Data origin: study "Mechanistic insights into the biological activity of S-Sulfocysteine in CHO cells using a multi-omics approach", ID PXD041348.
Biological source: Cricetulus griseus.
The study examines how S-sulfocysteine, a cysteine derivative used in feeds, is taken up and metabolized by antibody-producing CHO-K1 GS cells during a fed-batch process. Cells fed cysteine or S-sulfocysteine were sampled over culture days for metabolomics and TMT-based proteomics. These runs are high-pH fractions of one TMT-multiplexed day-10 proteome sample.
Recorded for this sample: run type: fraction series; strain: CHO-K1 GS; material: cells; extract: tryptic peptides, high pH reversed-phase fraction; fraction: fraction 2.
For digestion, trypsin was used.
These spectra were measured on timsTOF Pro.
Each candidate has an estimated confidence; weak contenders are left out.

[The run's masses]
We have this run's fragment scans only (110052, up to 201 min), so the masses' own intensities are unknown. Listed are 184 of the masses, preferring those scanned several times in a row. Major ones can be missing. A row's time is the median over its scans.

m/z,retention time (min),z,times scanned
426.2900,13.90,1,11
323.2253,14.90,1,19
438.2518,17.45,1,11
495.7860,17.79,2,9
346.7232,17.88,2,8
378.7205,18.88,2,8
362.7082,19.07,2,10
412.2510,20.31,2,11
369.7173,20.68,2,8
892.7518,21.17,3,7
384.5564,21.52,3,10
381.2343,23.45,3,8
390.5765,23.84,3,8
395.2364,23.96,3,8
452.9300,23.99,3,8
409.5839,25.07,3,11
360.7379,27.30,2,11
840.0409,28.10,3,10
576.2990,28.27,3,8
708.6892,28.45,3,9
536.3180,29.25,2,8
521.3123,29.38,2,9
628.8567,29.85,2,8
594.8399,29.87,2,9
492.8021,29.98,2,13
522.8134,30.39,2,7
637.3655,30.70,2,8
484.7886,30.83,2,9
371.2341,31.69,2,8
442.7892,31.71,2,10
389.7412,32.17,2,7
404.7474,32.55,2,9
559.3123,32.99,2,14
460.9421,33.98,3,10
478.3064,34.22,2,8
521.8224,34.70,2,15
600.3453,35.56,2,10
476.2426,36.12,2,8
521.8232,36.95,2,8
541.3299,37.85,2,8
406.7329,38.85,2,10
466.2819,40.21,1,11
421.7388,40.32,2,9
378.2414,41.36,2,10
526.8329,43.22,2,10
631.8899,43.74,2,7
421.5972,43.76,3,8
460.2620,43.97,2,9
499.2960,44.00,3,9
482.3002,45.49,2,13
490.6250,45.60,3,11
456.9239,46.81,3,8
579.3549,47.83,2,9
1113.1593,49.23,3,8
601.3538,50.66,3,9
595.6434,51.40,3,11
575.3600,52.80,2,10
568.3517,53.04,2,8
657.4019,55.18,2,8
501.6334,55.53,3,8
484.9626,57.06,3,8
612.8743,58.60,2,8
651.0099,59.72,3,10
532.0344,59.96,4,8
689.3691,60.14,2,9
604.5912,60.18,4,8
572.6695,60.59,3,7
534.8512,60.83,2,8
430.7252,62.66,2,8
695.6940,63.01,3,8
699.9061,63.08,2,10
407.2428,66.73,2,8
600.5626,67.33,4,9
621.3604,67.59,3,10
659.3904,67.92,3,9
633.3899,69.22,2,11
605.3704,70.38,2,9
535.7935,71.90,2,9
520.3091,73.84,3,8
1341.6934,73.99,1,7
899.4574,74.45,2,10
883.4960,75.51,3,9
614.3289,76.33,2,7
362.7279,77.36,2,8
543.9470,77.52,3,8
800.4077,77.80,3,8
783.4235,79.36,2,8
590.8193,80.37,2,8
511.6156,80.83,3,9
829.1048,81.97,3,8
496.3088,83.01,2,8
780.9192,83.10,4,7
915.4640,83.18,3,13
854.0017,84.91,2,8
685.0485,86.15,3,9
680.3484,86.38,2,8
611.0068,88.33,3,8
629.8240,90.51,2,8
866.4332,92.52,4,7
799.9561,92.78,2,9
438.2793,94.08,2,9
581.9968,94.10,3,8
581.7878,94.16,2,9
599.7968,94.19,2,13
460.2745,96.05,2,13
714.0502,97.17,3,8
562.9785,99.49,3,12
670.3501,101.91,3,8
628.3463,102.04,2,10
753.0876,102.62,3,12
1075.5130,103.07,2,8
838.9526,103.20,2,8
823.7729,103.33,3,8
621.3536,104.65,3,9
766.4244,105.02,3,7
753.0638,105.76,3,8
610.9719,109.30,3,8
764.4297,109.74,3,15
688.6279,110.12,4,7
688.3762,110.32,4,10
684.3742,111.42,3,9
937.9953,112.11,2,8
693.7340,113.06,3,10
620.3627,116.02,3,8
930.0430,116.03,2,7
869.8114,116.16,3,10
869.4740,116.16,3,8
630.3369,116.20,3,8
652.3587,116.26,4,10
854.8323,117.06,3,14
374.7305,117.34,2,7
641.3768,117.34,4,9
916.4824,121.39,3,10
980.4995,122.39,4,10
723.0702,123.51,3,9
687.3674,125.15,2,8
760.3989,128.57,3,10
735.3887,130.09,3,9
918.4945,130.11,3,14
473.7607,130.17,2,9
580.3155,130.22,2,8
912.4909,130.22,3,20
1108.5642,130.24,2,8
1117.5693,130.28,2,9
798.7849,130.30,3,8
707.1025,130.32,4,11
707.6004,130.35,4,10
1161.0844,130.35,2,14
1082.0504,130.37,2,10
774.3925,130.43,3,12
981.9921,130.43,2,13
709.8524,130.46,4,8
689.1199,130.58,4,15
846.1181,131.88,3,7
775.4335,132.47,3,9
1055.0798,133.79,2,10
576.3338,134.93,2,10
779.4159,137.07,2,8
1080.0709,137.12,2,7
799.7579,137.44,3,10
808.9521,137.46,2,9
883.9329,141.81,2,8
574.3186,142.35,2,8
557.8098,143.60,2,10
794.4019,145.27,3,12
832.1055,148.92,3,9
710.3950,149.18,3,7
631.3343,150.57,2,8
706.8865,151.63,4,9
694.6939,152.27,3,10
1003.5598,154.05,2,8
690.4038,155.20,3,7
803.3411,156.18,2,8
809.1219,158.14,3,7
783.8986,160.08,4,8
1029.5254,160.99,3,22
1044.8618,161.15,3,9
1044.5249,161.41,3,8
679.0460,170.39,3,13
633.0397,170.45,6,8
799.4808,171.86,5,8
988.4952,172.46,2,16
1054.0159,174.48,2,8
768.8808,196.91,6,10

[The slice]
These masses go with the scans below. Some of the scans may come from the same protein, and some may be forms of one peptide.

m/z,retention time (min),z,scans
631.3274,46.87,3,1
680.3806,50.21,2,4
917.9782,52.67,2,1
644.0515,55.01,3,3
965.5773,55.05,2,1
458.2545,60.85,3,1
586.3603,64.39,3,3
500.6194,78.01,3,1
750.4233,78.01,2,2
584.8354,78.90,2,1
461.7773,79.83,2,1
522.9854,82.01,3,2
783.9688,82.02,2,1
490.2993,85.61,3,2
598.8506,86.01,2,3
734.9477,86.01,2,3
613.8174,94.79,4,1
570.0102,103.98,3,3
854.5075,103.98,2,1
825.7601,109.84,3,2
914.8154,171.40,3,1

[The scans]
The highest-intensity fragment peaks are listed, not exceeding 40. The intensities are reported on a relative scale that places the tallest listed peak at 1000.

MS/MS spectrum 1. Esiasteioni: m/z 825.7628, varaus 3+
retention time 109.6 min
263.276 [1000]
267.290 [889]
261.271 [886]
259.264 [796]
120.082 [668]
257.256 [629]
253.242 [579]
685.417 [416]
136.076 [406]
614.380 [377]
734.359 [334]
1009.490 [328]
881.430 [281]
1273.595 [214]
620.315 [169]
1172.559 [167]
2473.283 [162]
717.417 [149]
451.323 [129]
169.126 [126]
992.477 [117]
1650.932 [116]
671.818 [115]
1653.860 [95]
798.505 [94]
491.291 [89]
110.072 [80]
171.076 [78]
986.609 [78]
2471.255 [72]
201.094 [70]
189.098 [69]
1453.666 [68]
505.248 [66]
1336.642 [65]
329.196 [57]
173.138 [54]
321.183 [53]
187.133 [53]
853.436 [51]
Suggested sequence: [+304.2071]-DAENFQYTSESTLAYK[+304.2071]
Confidence: fairly high, 90%
Source protein: NAD(P)H dehydrogenase [quinone] 1 (Nqo1, G3I015)
Explained peaks: imm(F) at 120.082, imm(Y) at 136.076, y1 at 451.323, y2 at 614.380, b3 at 620.315, y3 at 685.417, b4 at 734.359, y4 at 798.505, a5 at 853.436, b5 at 881.430, b6-NH3 at 992.477, b6 at 1009.490, b7 at 1172.559, b8 at 1273.595

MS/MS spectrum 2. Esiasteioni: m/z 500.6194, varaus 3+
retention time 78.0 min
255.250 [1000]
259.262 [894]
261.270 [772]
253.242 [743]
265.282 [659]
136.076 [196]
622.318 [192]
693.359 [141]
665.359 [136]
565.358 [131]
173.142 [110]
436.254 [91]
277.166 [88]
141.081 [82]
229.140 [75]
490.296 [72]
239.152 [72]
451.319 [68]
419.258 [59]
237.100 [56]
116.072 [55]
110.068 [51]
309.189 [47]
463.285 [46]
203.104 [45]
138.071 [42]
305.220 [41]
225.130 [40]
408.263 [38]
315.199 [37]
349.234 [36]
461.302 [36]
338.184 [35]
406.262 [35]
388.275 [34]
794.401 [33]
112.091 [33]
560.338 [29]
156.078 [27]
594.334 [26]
Suggested sequence: [+304.2071]-MEGAEINK[+304.2071]
Confidence: fairly high, 90%
Source protein: Kinesin-like protein KIF2C (KIF2C, P70096)
Explained peaks: a1 at 408.263, b1 at 436.254, y1 at 451.319, y2 at 565.358, b3 at 622.318, a4 at 665.359, b4 at 693.359

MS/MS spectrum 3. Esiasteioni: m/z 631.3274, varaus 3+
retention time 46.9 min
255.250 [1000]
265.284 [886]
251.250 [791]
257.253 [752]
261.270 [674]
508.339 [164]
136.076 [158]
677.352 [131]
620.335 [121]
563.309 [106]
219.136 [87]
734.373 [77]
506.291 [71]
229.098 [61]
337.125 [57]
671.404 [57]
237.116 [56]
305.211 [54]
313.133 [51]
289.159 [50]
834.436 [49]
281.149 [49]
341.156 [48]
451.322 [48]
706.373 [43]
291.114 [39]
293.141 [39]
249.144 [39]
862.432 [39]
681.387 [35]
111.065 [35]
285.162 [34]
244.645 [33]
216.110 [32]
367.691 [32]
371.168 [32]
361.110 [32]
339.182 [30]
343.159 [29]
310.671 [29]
Suggested sequence: [+304.2071]-GSGGGGGQGSTNYGK[+304.2071]
Confidence: high, 99%
Source protein: a variant or close relative of Heterogeneous nuclear ribonucleoprotein A/B (Hnrnpab, A0A8C2LKX7)
Explained peaks: imm(Y) at 136.076, whole tag at 305.211, y1 at 451.322, b3 at 506.291, y2 at 508.339, b4 at 563.309, b5 at 620.335, y3 at 671.404, b6 at 677.352, b7 at 734.373, a8 at 834.436, b8 at 862.432

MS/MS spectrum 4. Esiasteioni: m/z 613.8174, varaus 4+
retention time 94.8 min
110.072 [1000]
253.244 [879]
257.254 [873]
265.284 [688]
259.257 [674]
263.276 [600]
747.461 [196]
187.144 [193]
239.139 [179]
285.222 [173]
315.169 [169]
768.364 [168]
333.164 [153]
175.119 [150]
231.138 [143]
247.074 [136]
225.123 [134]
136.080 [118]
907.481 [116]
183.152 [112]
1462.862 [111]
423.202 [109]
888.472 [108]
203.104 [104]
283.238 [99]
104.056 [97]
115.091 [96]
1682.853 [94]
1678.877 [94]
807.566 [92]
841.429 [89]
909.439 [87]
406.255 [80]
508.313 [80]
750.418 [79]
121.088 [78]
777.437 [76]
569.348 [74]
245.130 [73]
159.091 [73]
Suggested sequence: [+304.2071]-VTIEC[+57.0215]HPLTLTDPTEEHR
Confidence: low, 60%
Source protein: Kinesin-like protein KIF2C (KIF2C, P70096), if the peptide is right
Explained peaks: imm(H) at 110.072, y1 at 175.119, y3-H2O at 423.202, b4 at 747.461, y6 at 768.364, b5 at 907.481

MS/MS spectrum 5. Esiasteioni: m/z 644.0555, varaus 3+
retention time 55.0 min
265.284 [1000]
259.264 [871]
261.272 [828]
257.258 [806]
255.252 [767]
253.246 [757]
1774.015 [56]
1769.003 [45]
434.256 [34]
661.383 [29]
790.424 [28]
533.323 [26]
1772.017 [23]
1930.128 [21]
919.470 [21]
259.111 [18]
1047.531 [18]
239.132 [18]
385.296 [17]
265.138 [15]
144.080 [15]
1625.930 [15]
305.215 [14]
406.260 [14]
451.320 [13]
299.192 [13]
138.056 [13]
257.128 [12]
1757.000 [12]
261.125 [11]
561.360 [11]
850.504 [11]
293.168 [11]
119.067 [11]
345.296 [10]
Suggested sequence: [+304.2071]-EVQEEQK[+304.2071]K[+304.2071]
Confidence: fairly high, 90%
Source protein: NAD(P)H dehydrogenase [quinone] 1 (Nqo1, G3I015)
Explained peaks: whole tag at 305.215, a1 at 406.260, b1 at 434.256, y1 at 451.320, b2 at 533.323, b3 at 661.383, b4 at 790.424, b5 at 919.470, b6 at 1047.531, prec at 1930.128

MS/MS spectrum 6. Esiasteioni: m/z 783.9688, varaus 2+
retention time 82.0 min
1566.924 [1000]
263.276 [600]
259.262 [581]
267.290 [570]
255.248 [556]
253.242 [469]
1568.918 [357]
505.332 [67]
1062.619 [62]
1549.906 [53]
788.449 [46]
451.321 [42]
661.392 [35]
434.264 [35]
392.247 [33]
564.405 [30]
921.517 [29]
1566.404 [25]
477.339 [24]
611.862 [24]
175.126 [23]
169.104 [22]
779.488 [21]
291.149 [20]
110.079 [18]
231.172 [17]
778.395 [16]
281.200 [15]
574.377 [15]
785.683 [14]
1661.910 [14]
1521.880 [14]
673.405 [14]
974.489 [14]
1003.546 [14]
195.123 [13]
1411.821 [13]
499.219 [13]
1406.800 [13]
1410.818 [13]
Suggested sequence: [+304.2071]-SIPADSQIK[+304.2071]
Confidence: fairly high, 90%
Source protein: NAD(P)H dehydrogenase [quinone] 1 (Nqo1, G3I015)
Explained peaks: b1 at 392.247, y1 at 451.321, a2 at 477.339, b2 at 505.332, y2 at 564.405, b5 at 788.449, b7 at 1003.546, y7 at 1062.619

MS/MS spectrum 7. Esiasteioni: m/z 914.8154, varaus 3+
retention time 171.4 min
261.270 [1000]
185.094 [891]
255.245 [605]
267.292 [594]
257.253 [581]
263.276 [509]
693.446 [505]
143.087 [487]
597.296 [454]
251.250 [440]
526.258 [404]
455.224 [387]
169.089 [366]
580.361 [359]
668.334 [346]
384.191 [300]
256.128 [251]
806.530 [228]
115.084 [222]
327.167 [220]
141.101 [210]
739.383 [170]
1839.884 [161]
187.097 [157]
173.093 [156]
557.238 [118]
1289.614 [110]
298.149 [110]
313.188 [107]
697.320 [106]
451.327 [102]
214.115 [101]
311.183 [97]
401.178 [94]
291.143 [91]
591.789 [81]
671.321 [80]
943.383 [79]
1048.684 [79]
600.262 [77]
Suggested sequence: [+42.0106]-AAAAGAAAAAAAEGEAPAEMGALLLEK[+304.2071]
Confidence: high, 99%
Source protein: [histone H3]-lysine(9) N-methyltransferase (Ehmt2, A0A8C2MXF1)
Explained peaks: b2 at 185.094, b3 at 256.128, b4 at 327.167, b5 at 384.191, y1 at 451.327, b6 at 455.224, b7 at 526.258, int. PAEMGA at 557.238, y2 at 580.361, b8 at 597.296, b9 at 668.334, y3 at 693.446, b10 at 739.383, y4 at 806.530

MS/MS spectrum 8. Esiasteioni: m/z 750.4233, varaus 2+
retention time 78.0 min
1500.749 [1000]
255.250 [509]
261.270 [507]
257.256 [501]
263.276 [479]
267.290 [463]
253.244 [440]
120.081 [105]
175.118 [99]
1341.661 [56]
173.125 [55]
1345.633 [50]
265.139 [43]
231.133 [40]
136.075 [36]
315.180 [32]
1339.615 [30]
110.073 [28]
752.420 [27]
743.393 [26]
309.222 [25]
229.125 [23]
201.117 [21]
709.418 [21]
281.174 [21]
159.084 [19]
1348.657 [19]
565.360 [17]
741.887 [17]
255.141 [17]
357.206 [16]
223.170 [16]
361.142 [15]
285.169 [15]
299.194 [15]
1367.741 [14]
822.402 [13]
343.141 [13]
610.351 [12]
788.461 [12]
Suggested sequence: [+304.2071]-MEGAEINK[+304.2071]
Confidence: fairly high, 90%
Source protein: Kinesin-like protein KIF2C (KIF2C, P70096)
Explained peaks: y2 at 565.360, b5 at 822.402

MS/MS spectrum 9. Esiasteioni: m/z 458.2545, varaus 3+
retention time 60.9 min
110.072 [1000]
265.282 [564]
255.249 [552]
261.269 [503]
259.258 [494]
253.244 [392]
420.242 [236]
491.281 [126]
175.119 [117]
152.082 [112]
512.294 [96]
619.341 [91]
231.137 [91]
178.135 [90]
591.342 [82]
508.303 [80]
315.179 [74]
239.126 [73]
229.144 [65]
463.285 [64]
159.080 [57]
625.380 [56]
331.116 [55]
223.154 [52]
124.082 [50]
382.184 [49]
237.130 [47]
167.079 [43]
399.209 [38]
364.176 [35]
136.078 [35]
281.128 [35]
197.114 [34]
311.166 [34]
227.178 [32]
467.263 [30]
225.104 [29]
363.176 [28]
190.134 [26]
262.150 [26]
Suggested sequence: [+304.2071]-DAQEILHSR
Confidence: high, 99%
Source protein: Protein transport protein SEC23 (Sec23a, G3HGF9)
Explained peaks: imm(H) at 110.072, y1 at 175.119, y2 at 262.150, y3-NH3 at 382.184, y3 at 399.209, b1 at 420.242, a2 at 463.285, b2 at 491.281, y4 at 512.294, a3 at 591.342, b3 at 619.341, y5 at 625.380

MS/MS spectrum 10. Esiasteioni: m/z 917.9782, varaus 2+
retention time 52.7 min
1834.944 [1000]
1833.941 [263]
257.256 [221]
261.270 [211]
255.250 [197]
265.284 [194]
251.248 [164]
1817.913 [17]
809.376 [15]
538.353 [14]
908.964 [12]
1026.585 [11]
Suggested sequence: [+304.2071]-AC[+57.0215]ASDSQSSVSK[+304.2071]
Confidence: low, 60%
Source protein: phosphatidylinositol-3,5-bisphosphate 3-phosphatase (H671_1g3545, A0A061IGH4), if the peptide is right
Explained peaks: y2 at 538.353, b5 at 809.376, prec-H2O(2+) at 908.964, y7 at 1026.585, prec at 1834.944

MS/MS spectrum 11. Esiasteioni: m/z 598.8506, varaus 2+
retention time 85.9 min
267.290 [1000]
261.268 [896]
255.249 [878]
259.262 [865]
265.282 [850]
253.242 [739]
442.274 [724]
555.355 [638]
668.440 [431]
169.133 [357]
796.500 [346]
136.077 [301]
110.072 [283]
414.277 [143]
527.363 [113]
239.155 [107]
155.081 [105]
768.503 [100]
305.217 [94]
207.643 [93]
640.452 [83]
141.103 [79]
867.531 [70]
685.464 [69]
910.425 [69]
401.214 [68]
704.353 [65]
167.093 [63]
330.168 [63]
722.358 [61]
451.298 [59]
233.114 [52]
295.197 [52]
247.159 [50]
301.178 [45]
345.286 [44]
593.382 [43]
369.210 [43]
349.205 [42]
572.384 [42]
Suggested sequence: [+304.2071]-HLLQAPVD
Confidence: high, 98%
Source protein: Protein transport protein SEC23 (Sec23a, G3HGF9)
Explained peaks: imm(H) at 110.072, y2 at 233.114, whole tag at 305.217, y3 at 330.168, a1 at 414.277, b1 at 442.274, a2 at 527.363, b2 at 555.355, a3 at 640.452, b3 at 668.440, a4 at 768.503, b4 at 796.500, b5 at 867.531

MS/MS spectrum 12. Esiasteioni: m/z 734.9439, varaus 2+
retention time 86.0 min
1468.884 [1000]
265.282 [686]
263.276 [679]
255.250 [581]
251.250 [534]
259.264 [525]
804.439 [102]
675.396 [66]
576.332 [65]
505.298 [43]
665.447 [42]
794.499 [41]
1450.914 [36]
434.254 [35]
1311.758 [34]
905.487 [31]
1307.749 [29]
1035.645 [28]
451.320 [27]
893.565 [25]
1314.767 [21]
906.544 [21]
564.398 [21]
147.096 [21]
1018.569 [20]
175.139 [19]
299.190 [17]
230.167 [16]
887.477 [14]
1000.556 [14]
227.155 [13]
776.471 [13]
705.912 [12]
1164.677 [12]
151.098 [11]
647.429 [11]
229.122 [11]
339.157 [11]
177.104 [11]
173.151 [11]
Suggested sequence: [+304.2071]-EAAVETLK[+304.2071]
Confidence: fairly high, 90%
Source protein: NAD(P)H dehydrogenase [quinone] 1 (Nqo1, G3I015)
Explained peaks: b1 at 434.254, y1 at 451.320, b2 at 505.298, y2 at 564.398, b3 at 576.332, y3-H2O at 647.429, y3 at 665.447, b4 at 675.396, y4-H2O at 776.471, y4 at 794.499, b5 at 804.439, b6-H2O at 887.477, y5 at 893.565, b6 at 905.487, b7-H2O at 1000.556, b7 at 1018.569, y7 at 1035.645, prec at 1468.884

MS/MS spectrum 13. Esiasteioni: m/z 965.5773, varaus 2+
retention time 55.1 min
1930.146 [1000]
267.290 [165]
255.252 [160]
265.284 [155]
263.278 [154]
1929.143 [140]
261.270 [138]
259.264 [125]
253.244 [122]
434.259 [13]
Suggested sequence: [+304.2071]-EVQEEQK[+304.2071]K[+304.2071]
Confidence: low, 60%
Source protein: NAD(P)H dehydrogenase [quinone] 1 (Nqo1, G3I015), if the peptide is right
Explained peaks: b1 at 434.259, prec at 1930.146

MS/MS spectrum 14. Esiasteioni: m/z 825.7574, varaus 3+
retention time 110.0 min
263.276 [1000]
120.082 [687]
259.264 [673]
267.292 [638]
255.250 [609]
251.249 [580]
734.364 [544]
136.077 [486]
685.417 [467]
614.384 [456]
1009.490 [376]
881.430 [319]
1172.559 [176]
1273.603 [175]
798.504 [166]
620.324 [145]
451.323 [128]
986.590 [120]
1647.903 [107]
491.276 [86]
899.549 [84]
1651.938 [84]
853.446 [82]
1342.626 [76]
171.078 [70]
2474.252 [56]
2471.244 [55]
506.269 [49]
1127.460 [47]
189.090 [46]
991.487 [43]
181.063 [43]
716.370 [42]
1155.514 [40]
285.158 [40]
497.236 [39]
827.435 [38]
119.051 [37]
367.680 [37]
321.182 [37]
Same precursor as scan 1 and at about the same time. Shared peaks include scan 1's b5, b6, b7, b8, y1, y2, y3 and y4.
Suggested sequence: [+304.2071]-DAENFQYTSESTLAYK[+304.2071]
Confidence: high, 99%
Source protein: NAD(P)H dehydrogenase [quinone] 1 (Nqo1, G3I015)
Explained peaks: imm(F) at 120.082, imm(Y) at 136.077, y1 at 451.323, b2 at 491.276, y2 at 614.384, b3 at 620.324, y3 at 685.417, b4 at 734.364, y4 at 798.504, b5 at 881.430, y5 at 899.549, y6 at 986.590, b6-H2O at 991.487, b6 at 1009.490, b7-NH3 at 1155.514, b7 at 1172.559, b8 at 1273.603, b9-H2O at 1342.626

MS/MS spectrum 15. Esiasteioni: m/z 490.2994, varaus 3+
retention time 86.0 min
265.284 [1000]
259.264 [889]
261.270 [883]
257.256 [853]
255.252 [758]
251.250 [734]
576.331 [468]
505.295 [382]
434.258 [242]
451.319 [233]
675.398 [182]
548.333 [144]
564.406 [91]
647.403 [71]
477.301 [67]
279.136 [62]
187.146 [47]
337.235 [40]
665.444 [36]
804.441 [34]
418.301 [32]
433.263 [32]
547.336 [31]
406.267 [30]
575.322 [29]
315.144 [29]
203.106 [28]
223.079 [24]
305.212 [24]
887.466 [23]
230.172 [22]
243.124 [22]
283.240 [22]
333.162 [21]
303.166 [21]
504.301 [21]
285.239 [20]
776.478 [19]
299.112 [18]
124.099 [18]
Same neutral mass as scan 12, in a different charge state and at about the same time. Shared peaks include scan 12's b1, b2, b3, b4, b5, y1, y2 and y3.
Suggested sequence: [+304.2071]-EAAVETLK[+304.2071]
Confidence: high, 99%
Source protein: NAD(P)H dehydrogenase [quinone] 1 (Nqo1, G3I015)
Explained peaks: whole tag at 305.212, a1 at 406.267, b1 at 434.258, y1 at 451.319, a2 at 477.301, b2 at 505.295, a3 at 548.333, y2 at 564.406, b3 at 576.331, a4 at 647.403, y3 at 665.444, b4 at 675.398, y4-H2O at 776.478, b5 at 804.441, b6-H2O at 887.466

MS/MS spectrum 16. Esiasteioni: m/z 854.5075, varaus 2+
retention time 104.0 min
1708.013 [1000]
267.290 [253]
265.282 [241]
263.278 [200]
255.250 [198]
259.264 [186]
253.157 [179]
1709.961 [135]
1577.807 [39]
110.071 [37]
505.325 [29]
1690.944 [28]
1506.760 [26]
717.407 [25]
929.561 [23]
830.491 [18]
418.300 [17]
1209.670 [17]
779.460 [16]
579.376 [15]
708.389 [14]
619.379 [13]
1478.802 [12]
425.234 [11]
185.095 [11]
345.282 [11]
Suggested sequence: [+304.2071]-LSPDIVAEQK[+304.2071]
Confidence: fairly high, 90%
Source protein: NAD(P)H dehydrogenase [quinone] 1 (Nqo1, G3I015)
Explained peaks: b1 at 418.300, b2 at 505.325, y2 at 579.376, b4 at 717.407, y4 at 779.460, b5 at 830.491, b6 at 929.561, prec at 1708.013

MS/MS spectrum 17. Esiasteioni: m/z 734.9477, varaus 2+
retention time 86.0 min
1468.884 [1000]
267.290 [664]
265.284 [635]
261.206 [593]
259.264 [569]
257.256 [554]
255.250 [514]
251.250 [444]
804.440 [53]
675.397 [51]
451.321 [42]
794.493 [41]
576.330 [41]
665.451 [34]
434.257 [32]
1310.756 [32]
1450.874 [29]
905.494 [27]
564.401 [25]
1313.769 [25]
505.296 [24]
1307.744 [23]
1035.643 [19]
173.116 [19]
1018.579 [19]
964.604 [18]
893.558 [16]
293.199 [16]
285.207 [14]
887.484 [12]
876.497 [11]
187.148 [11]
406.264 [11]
The same neutral mass as scan 15, in a different charge state and at about the same time. Shared peaks include that scan's b1, b2, b3, b4, b5, y1, y2 and y3.
Suggested sequence: [+304.2071]-EAAVETLK[+304.2071]
Confidence: fairly high, 90%
Source protein: NAD(P)H dehydrogenase [quinone] 1 (Nqo1, G3I015)
Explained peaks: a1 at 406.264, b1 at 434.257, y1 at 451.321, b2 at 505.296, y2 at 564.401, b3 at 576.330, y3 at 665.451, b4 at 675.397, y4 at 794.493, b5 at 804.440, b6-H2O at 887.484, y5 at 893.558, b6 at 905.494, y6 at 964.604, b7 at 1018.579, y7 at 1035.643, prec at 1468.884

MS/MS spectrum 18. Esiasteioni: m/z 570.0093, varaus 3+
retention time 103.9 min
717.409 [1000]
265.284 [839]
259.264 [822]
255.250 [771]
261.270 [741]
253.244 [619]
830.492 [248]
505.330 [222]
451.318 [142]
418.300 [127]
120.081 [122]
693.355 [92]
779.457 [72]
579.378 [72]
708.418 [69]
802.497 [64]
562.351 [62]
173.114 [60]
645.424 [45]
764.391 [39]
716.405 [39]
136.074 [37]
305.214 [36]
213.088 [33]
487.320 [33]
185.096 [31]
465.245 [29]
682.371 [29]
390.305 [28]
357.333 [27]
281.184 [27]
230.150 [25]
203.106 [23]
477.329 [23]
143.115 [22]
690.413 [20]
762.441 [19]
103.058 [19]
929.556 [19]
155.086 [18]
The same neutral mass as scan 16, at another charge and at about the same time. Recurring here: that scan's b1, b2, b4, b5, b6, y2 and y4.
Suggested sequence: [+304.2071]-LSPDIVAEQK[+304.2071]
Confidence: high, 99%
Source protein: NAD(P)H dehydrogenase [quinone] 1 (Nqo1, G3I015)
Explained peaks: whole tag at 305.214, a1 at 390.305, b1 at 418.300, y1 at 451.318, b2-H2O at 487.320, b2 at 505.330, y2-NH3 at 562.351, y2 at 579.378, y3-H2O at 690.413, y3 at 708.418, b4 at 717.409, y4 at 779.457, a5 at 802.497, b5 at 830.492, b6 at 929.556

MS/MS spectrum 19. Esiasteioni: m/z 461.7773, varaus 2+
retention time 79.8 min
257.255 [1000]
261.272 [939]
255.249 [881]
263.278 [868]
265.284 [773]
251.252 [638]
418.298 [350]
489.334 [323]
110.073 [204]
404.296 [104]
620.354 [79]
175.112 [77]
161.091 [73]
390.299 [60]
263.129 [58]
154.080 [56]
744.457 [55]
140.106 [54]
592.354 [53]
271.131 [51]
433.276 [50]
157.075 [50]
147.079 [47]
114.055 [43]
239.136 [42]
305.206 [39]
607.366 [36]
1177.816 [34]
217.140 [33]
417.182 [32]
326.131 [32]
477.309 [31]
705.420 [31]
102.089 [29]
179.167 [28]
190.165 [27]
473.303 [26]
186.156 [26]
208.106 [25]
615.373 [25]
Suggested sequence: [+304.2071]-LAVSSAA
Confidence: fairly high, 90%
Source protein: Protein transport protein SEC23 (Sec23a, G3HGF9)
Explained peaks: y2 at 161.091, a1 at 390.299, b1 at 418.298, b2 at 489.334, b5-H2O at 744.457

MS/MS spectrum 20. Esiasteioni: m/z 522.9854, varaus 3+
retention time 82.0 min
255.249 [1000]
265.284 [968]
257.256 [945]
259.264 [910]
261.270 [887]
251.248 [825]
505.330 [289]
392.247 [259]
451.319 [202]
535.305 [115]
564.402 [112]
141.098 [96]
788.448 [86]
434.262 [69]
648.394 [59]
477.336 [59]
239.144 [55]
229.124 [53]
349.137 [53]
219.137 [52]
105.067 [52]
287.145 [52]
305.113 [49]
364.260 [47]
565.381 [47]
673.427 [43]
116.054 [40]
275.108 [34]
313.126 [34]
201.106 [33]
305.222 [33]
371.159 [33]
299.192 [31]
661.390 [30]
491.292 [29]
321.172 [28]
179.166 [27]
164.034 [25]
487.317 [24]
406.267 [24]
The same neutral mass as scan 6, at another charge and at about the same time. Recurring here: that scan's b1, b2, b5, y1 and y2.
Suggested sequence: [+304.2071]-SIPADSQIK[+304.2071]
Confidence: fairly high, 90%
Source protein: NAD(P)H dehydrogenase [quinone] 1 (Nqo1, G3I015)
Explained peaks: b1 at 392.247, y1 at 451.319, a2 at 477.336, b2-H2O at 487.317, b2 at 505.330, y2 at 564.402, b4 at 673.427, b5 at 788.448

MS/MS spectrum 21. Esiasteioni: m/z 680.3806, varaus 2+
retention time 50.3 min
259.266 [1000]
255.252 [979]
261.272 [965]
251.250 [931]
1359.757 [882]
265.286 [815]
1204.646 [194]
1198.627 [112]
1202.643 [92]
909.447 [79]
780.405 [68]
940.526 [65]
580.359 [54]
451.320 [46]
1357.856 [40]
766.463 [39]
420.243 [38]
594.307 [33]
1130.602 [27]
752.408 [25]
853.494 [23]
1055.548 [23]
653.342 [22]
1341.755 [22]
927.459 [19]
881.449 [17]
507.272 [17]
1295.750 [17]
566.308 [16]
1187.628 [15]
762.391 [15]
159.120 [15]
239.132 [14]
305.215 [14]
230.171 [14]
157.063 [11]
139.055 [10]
Suggested sequence: [+304.2071]-DSSSVEK[+304.2071]
Confidence: fairly high, 90%
Source protein: Heterogeneous nuclear ribonucleoprotein A/B (Hnrnpab, A0A8C2LKX7)
Explained peaks: whole tag at 305.215, b1 at 420.243, y1 at 451.320, b2 at 507.272, a3 at 566.308, y2 at 580.359, b3 at 594.307, a5 at 752.408, b5-H2O at 762.391, y4 at 766.463, b5 at 780.405, y5 at 853.494, a6 at 881.449, b6 at 909.447, y6 at 940.526, prec at 1359.757

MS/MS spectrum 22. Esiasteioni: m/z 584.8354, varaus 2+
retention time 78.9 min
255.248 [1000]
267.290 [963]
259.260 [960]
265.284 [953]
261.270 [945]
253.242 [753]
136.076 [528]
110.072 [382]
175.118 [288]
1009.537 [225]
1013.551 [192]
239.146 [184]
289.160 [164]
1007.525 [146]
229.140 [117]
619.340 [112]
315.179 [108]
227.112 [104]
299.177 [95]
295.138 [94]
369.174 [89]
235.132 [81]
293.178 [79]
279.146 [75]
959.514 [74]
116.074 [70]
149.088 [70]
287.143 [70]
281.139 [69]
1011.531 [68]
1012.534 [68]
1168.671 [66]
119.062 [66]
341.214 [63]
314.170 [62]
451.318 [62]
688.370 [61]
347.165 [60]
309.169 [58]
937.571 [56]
Suggested sequence: [+304.2071]-YLLADNR
Confidence: low, 55%
Source protein: Dol-P-Glc:Glc(2)Man(9)GlcNAc(2)-PP-Dol alpha-1,2-glucosyltransferase (LOC100753866, A0A061IC41), if the peptide is right
Explained peaks: imm(Y) at 136.076, y1 at 175.118, y2 at 289.160, prec at 1168.671

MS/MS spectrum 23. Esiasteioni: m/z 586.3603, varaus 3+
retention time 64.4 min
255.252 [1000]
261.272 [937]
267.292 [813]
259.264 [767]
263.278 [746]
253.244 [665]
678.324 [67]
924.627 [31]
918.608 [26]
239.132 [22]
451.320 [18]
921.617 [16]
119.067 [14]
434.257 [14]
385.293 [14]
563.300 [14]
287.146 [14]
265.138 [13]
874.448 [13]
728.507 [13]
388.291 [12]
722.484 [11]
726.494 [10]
Suggested sequence: [+304.2071]-EEDPVK[+304.2071]K[+304.2071]
Confidence: fairly high, 90%
Source protein: Heterogeneous nuclear ribonucleoprotein A/B (Hnrnpab, A0A8C2LKX7)
Explained peaks: b1 at 434.257, y1 at 451.320, b2 at 563.300, b3 at 678.324, b5 at 874.448

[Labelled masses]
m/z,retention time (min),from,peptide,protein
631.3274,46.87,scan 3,[+304.2071]-GSGGGGGQGSTNYGK[+304.2071],a variant or close relative of Hnrnpab
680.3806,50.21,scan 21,[+304.2071]-DSSSVEK[+304.2071],Hnrnpab
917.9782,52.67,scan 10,[+304.2071]-AC[+57.0215]ASDSQSSVSK[+304.2071] (uncertain),"phosphatidylinositol-3,5-bisphosphate 3-phosphatase (A0A061IGH4), if the peptide is right"
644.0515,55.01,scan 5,[+304.2071]-EVQEEQK[+304.2071]K[+304.2071],Nqo1
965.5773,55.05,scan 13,[+304.2071]-EVQEEQK[+304.2071]K[+304.2071] (uncertain),"Nqo1, if the peptide is right"
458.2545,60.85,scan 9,[+304.2071]-DAQEILHSR,Sec23a
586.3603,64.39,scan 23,[+304.2071]-EEDPVK[+304.2071]K[+304.2071],Hnrnpab
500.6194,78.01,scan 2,[+304.2071]-MEGAEINK[+304.2071],KIF2C
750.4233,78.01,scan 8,[+304.2071]-MEGAEINK[+304.2071],KIF2C
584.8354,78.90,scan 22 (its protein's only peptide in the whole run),[+304.2071]-YLLADNR (uncertain),"Dol-P-Glc:Glc(2)Man(9)GlcNAc(2)-PP-Dol alpha-1,2-glucosyltransferase (A0A061IC41), if the peptide is right (rests on one peptide)"
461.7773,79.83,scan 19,[+304.2071]-LAVSSAA,Sec23a
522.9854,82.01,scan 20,[+304.2071]-SIPADSQIK[+304.2071],Nqo1
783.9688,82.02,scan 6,[+304.2071]-SIPADSQIK[+304.2071],Nqo1
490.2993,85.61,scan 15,[+304.2071]-EAAVETLK[+304.2071],Nqo1
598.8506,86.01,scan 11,[+304.2071]-HLLQAPVD,Sec23a
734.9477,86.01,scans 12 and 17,[+304.2071]-EAAVETLK[+304.2071],Nqo1
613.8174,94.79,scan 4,[+304.2071]-VTIEC[+57.0215]HPLTLTDPTEEHR (uncertain),"KIF2C, if the peptide is right"
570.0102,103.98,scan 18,[+304.2071]-LSPDIVAEQK[+304.2071],Nqo1
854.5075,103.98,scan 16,[+304.2071]-LSPDIVAEQK[+304.2071],Nqo1
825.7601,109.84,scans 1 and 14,[+304.2071]-DAENFQYTSESTLAYK[+304.2071],Nqo1
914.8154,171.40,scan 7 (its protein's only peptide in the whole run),[+42.0106]-AAAAGAAAAAAAEGEAPAEMGALLLEK[+304.2071],Ehmt2 (rests on one peptide)

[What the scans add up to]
- Scans 1, 5, 6, 12, 14, 15, 16, 17, 18 and 20: 5 peptides of NAD(P)H dehydrogenase [quinone] 1 (Nqo1, G3I015). These scans cover residues 24-31, 62-77, 81-90, 242-249 and 263-271 of its 274 residues. Scan 13 may belong here too.
- Scans 3, 21 and 23: 3 peptides of Heterogeneous nuclear ribonucleoprotein A/B (Hnrnpab, A0A8C2LKX7) or of its close relatives.
- Scans 9, 11 and 19: 3 peptides of Protein transport protein SEC23 (Sec23a, G3HGF9). These scans cover residues 683-699 and 759-765 of its 765 residues.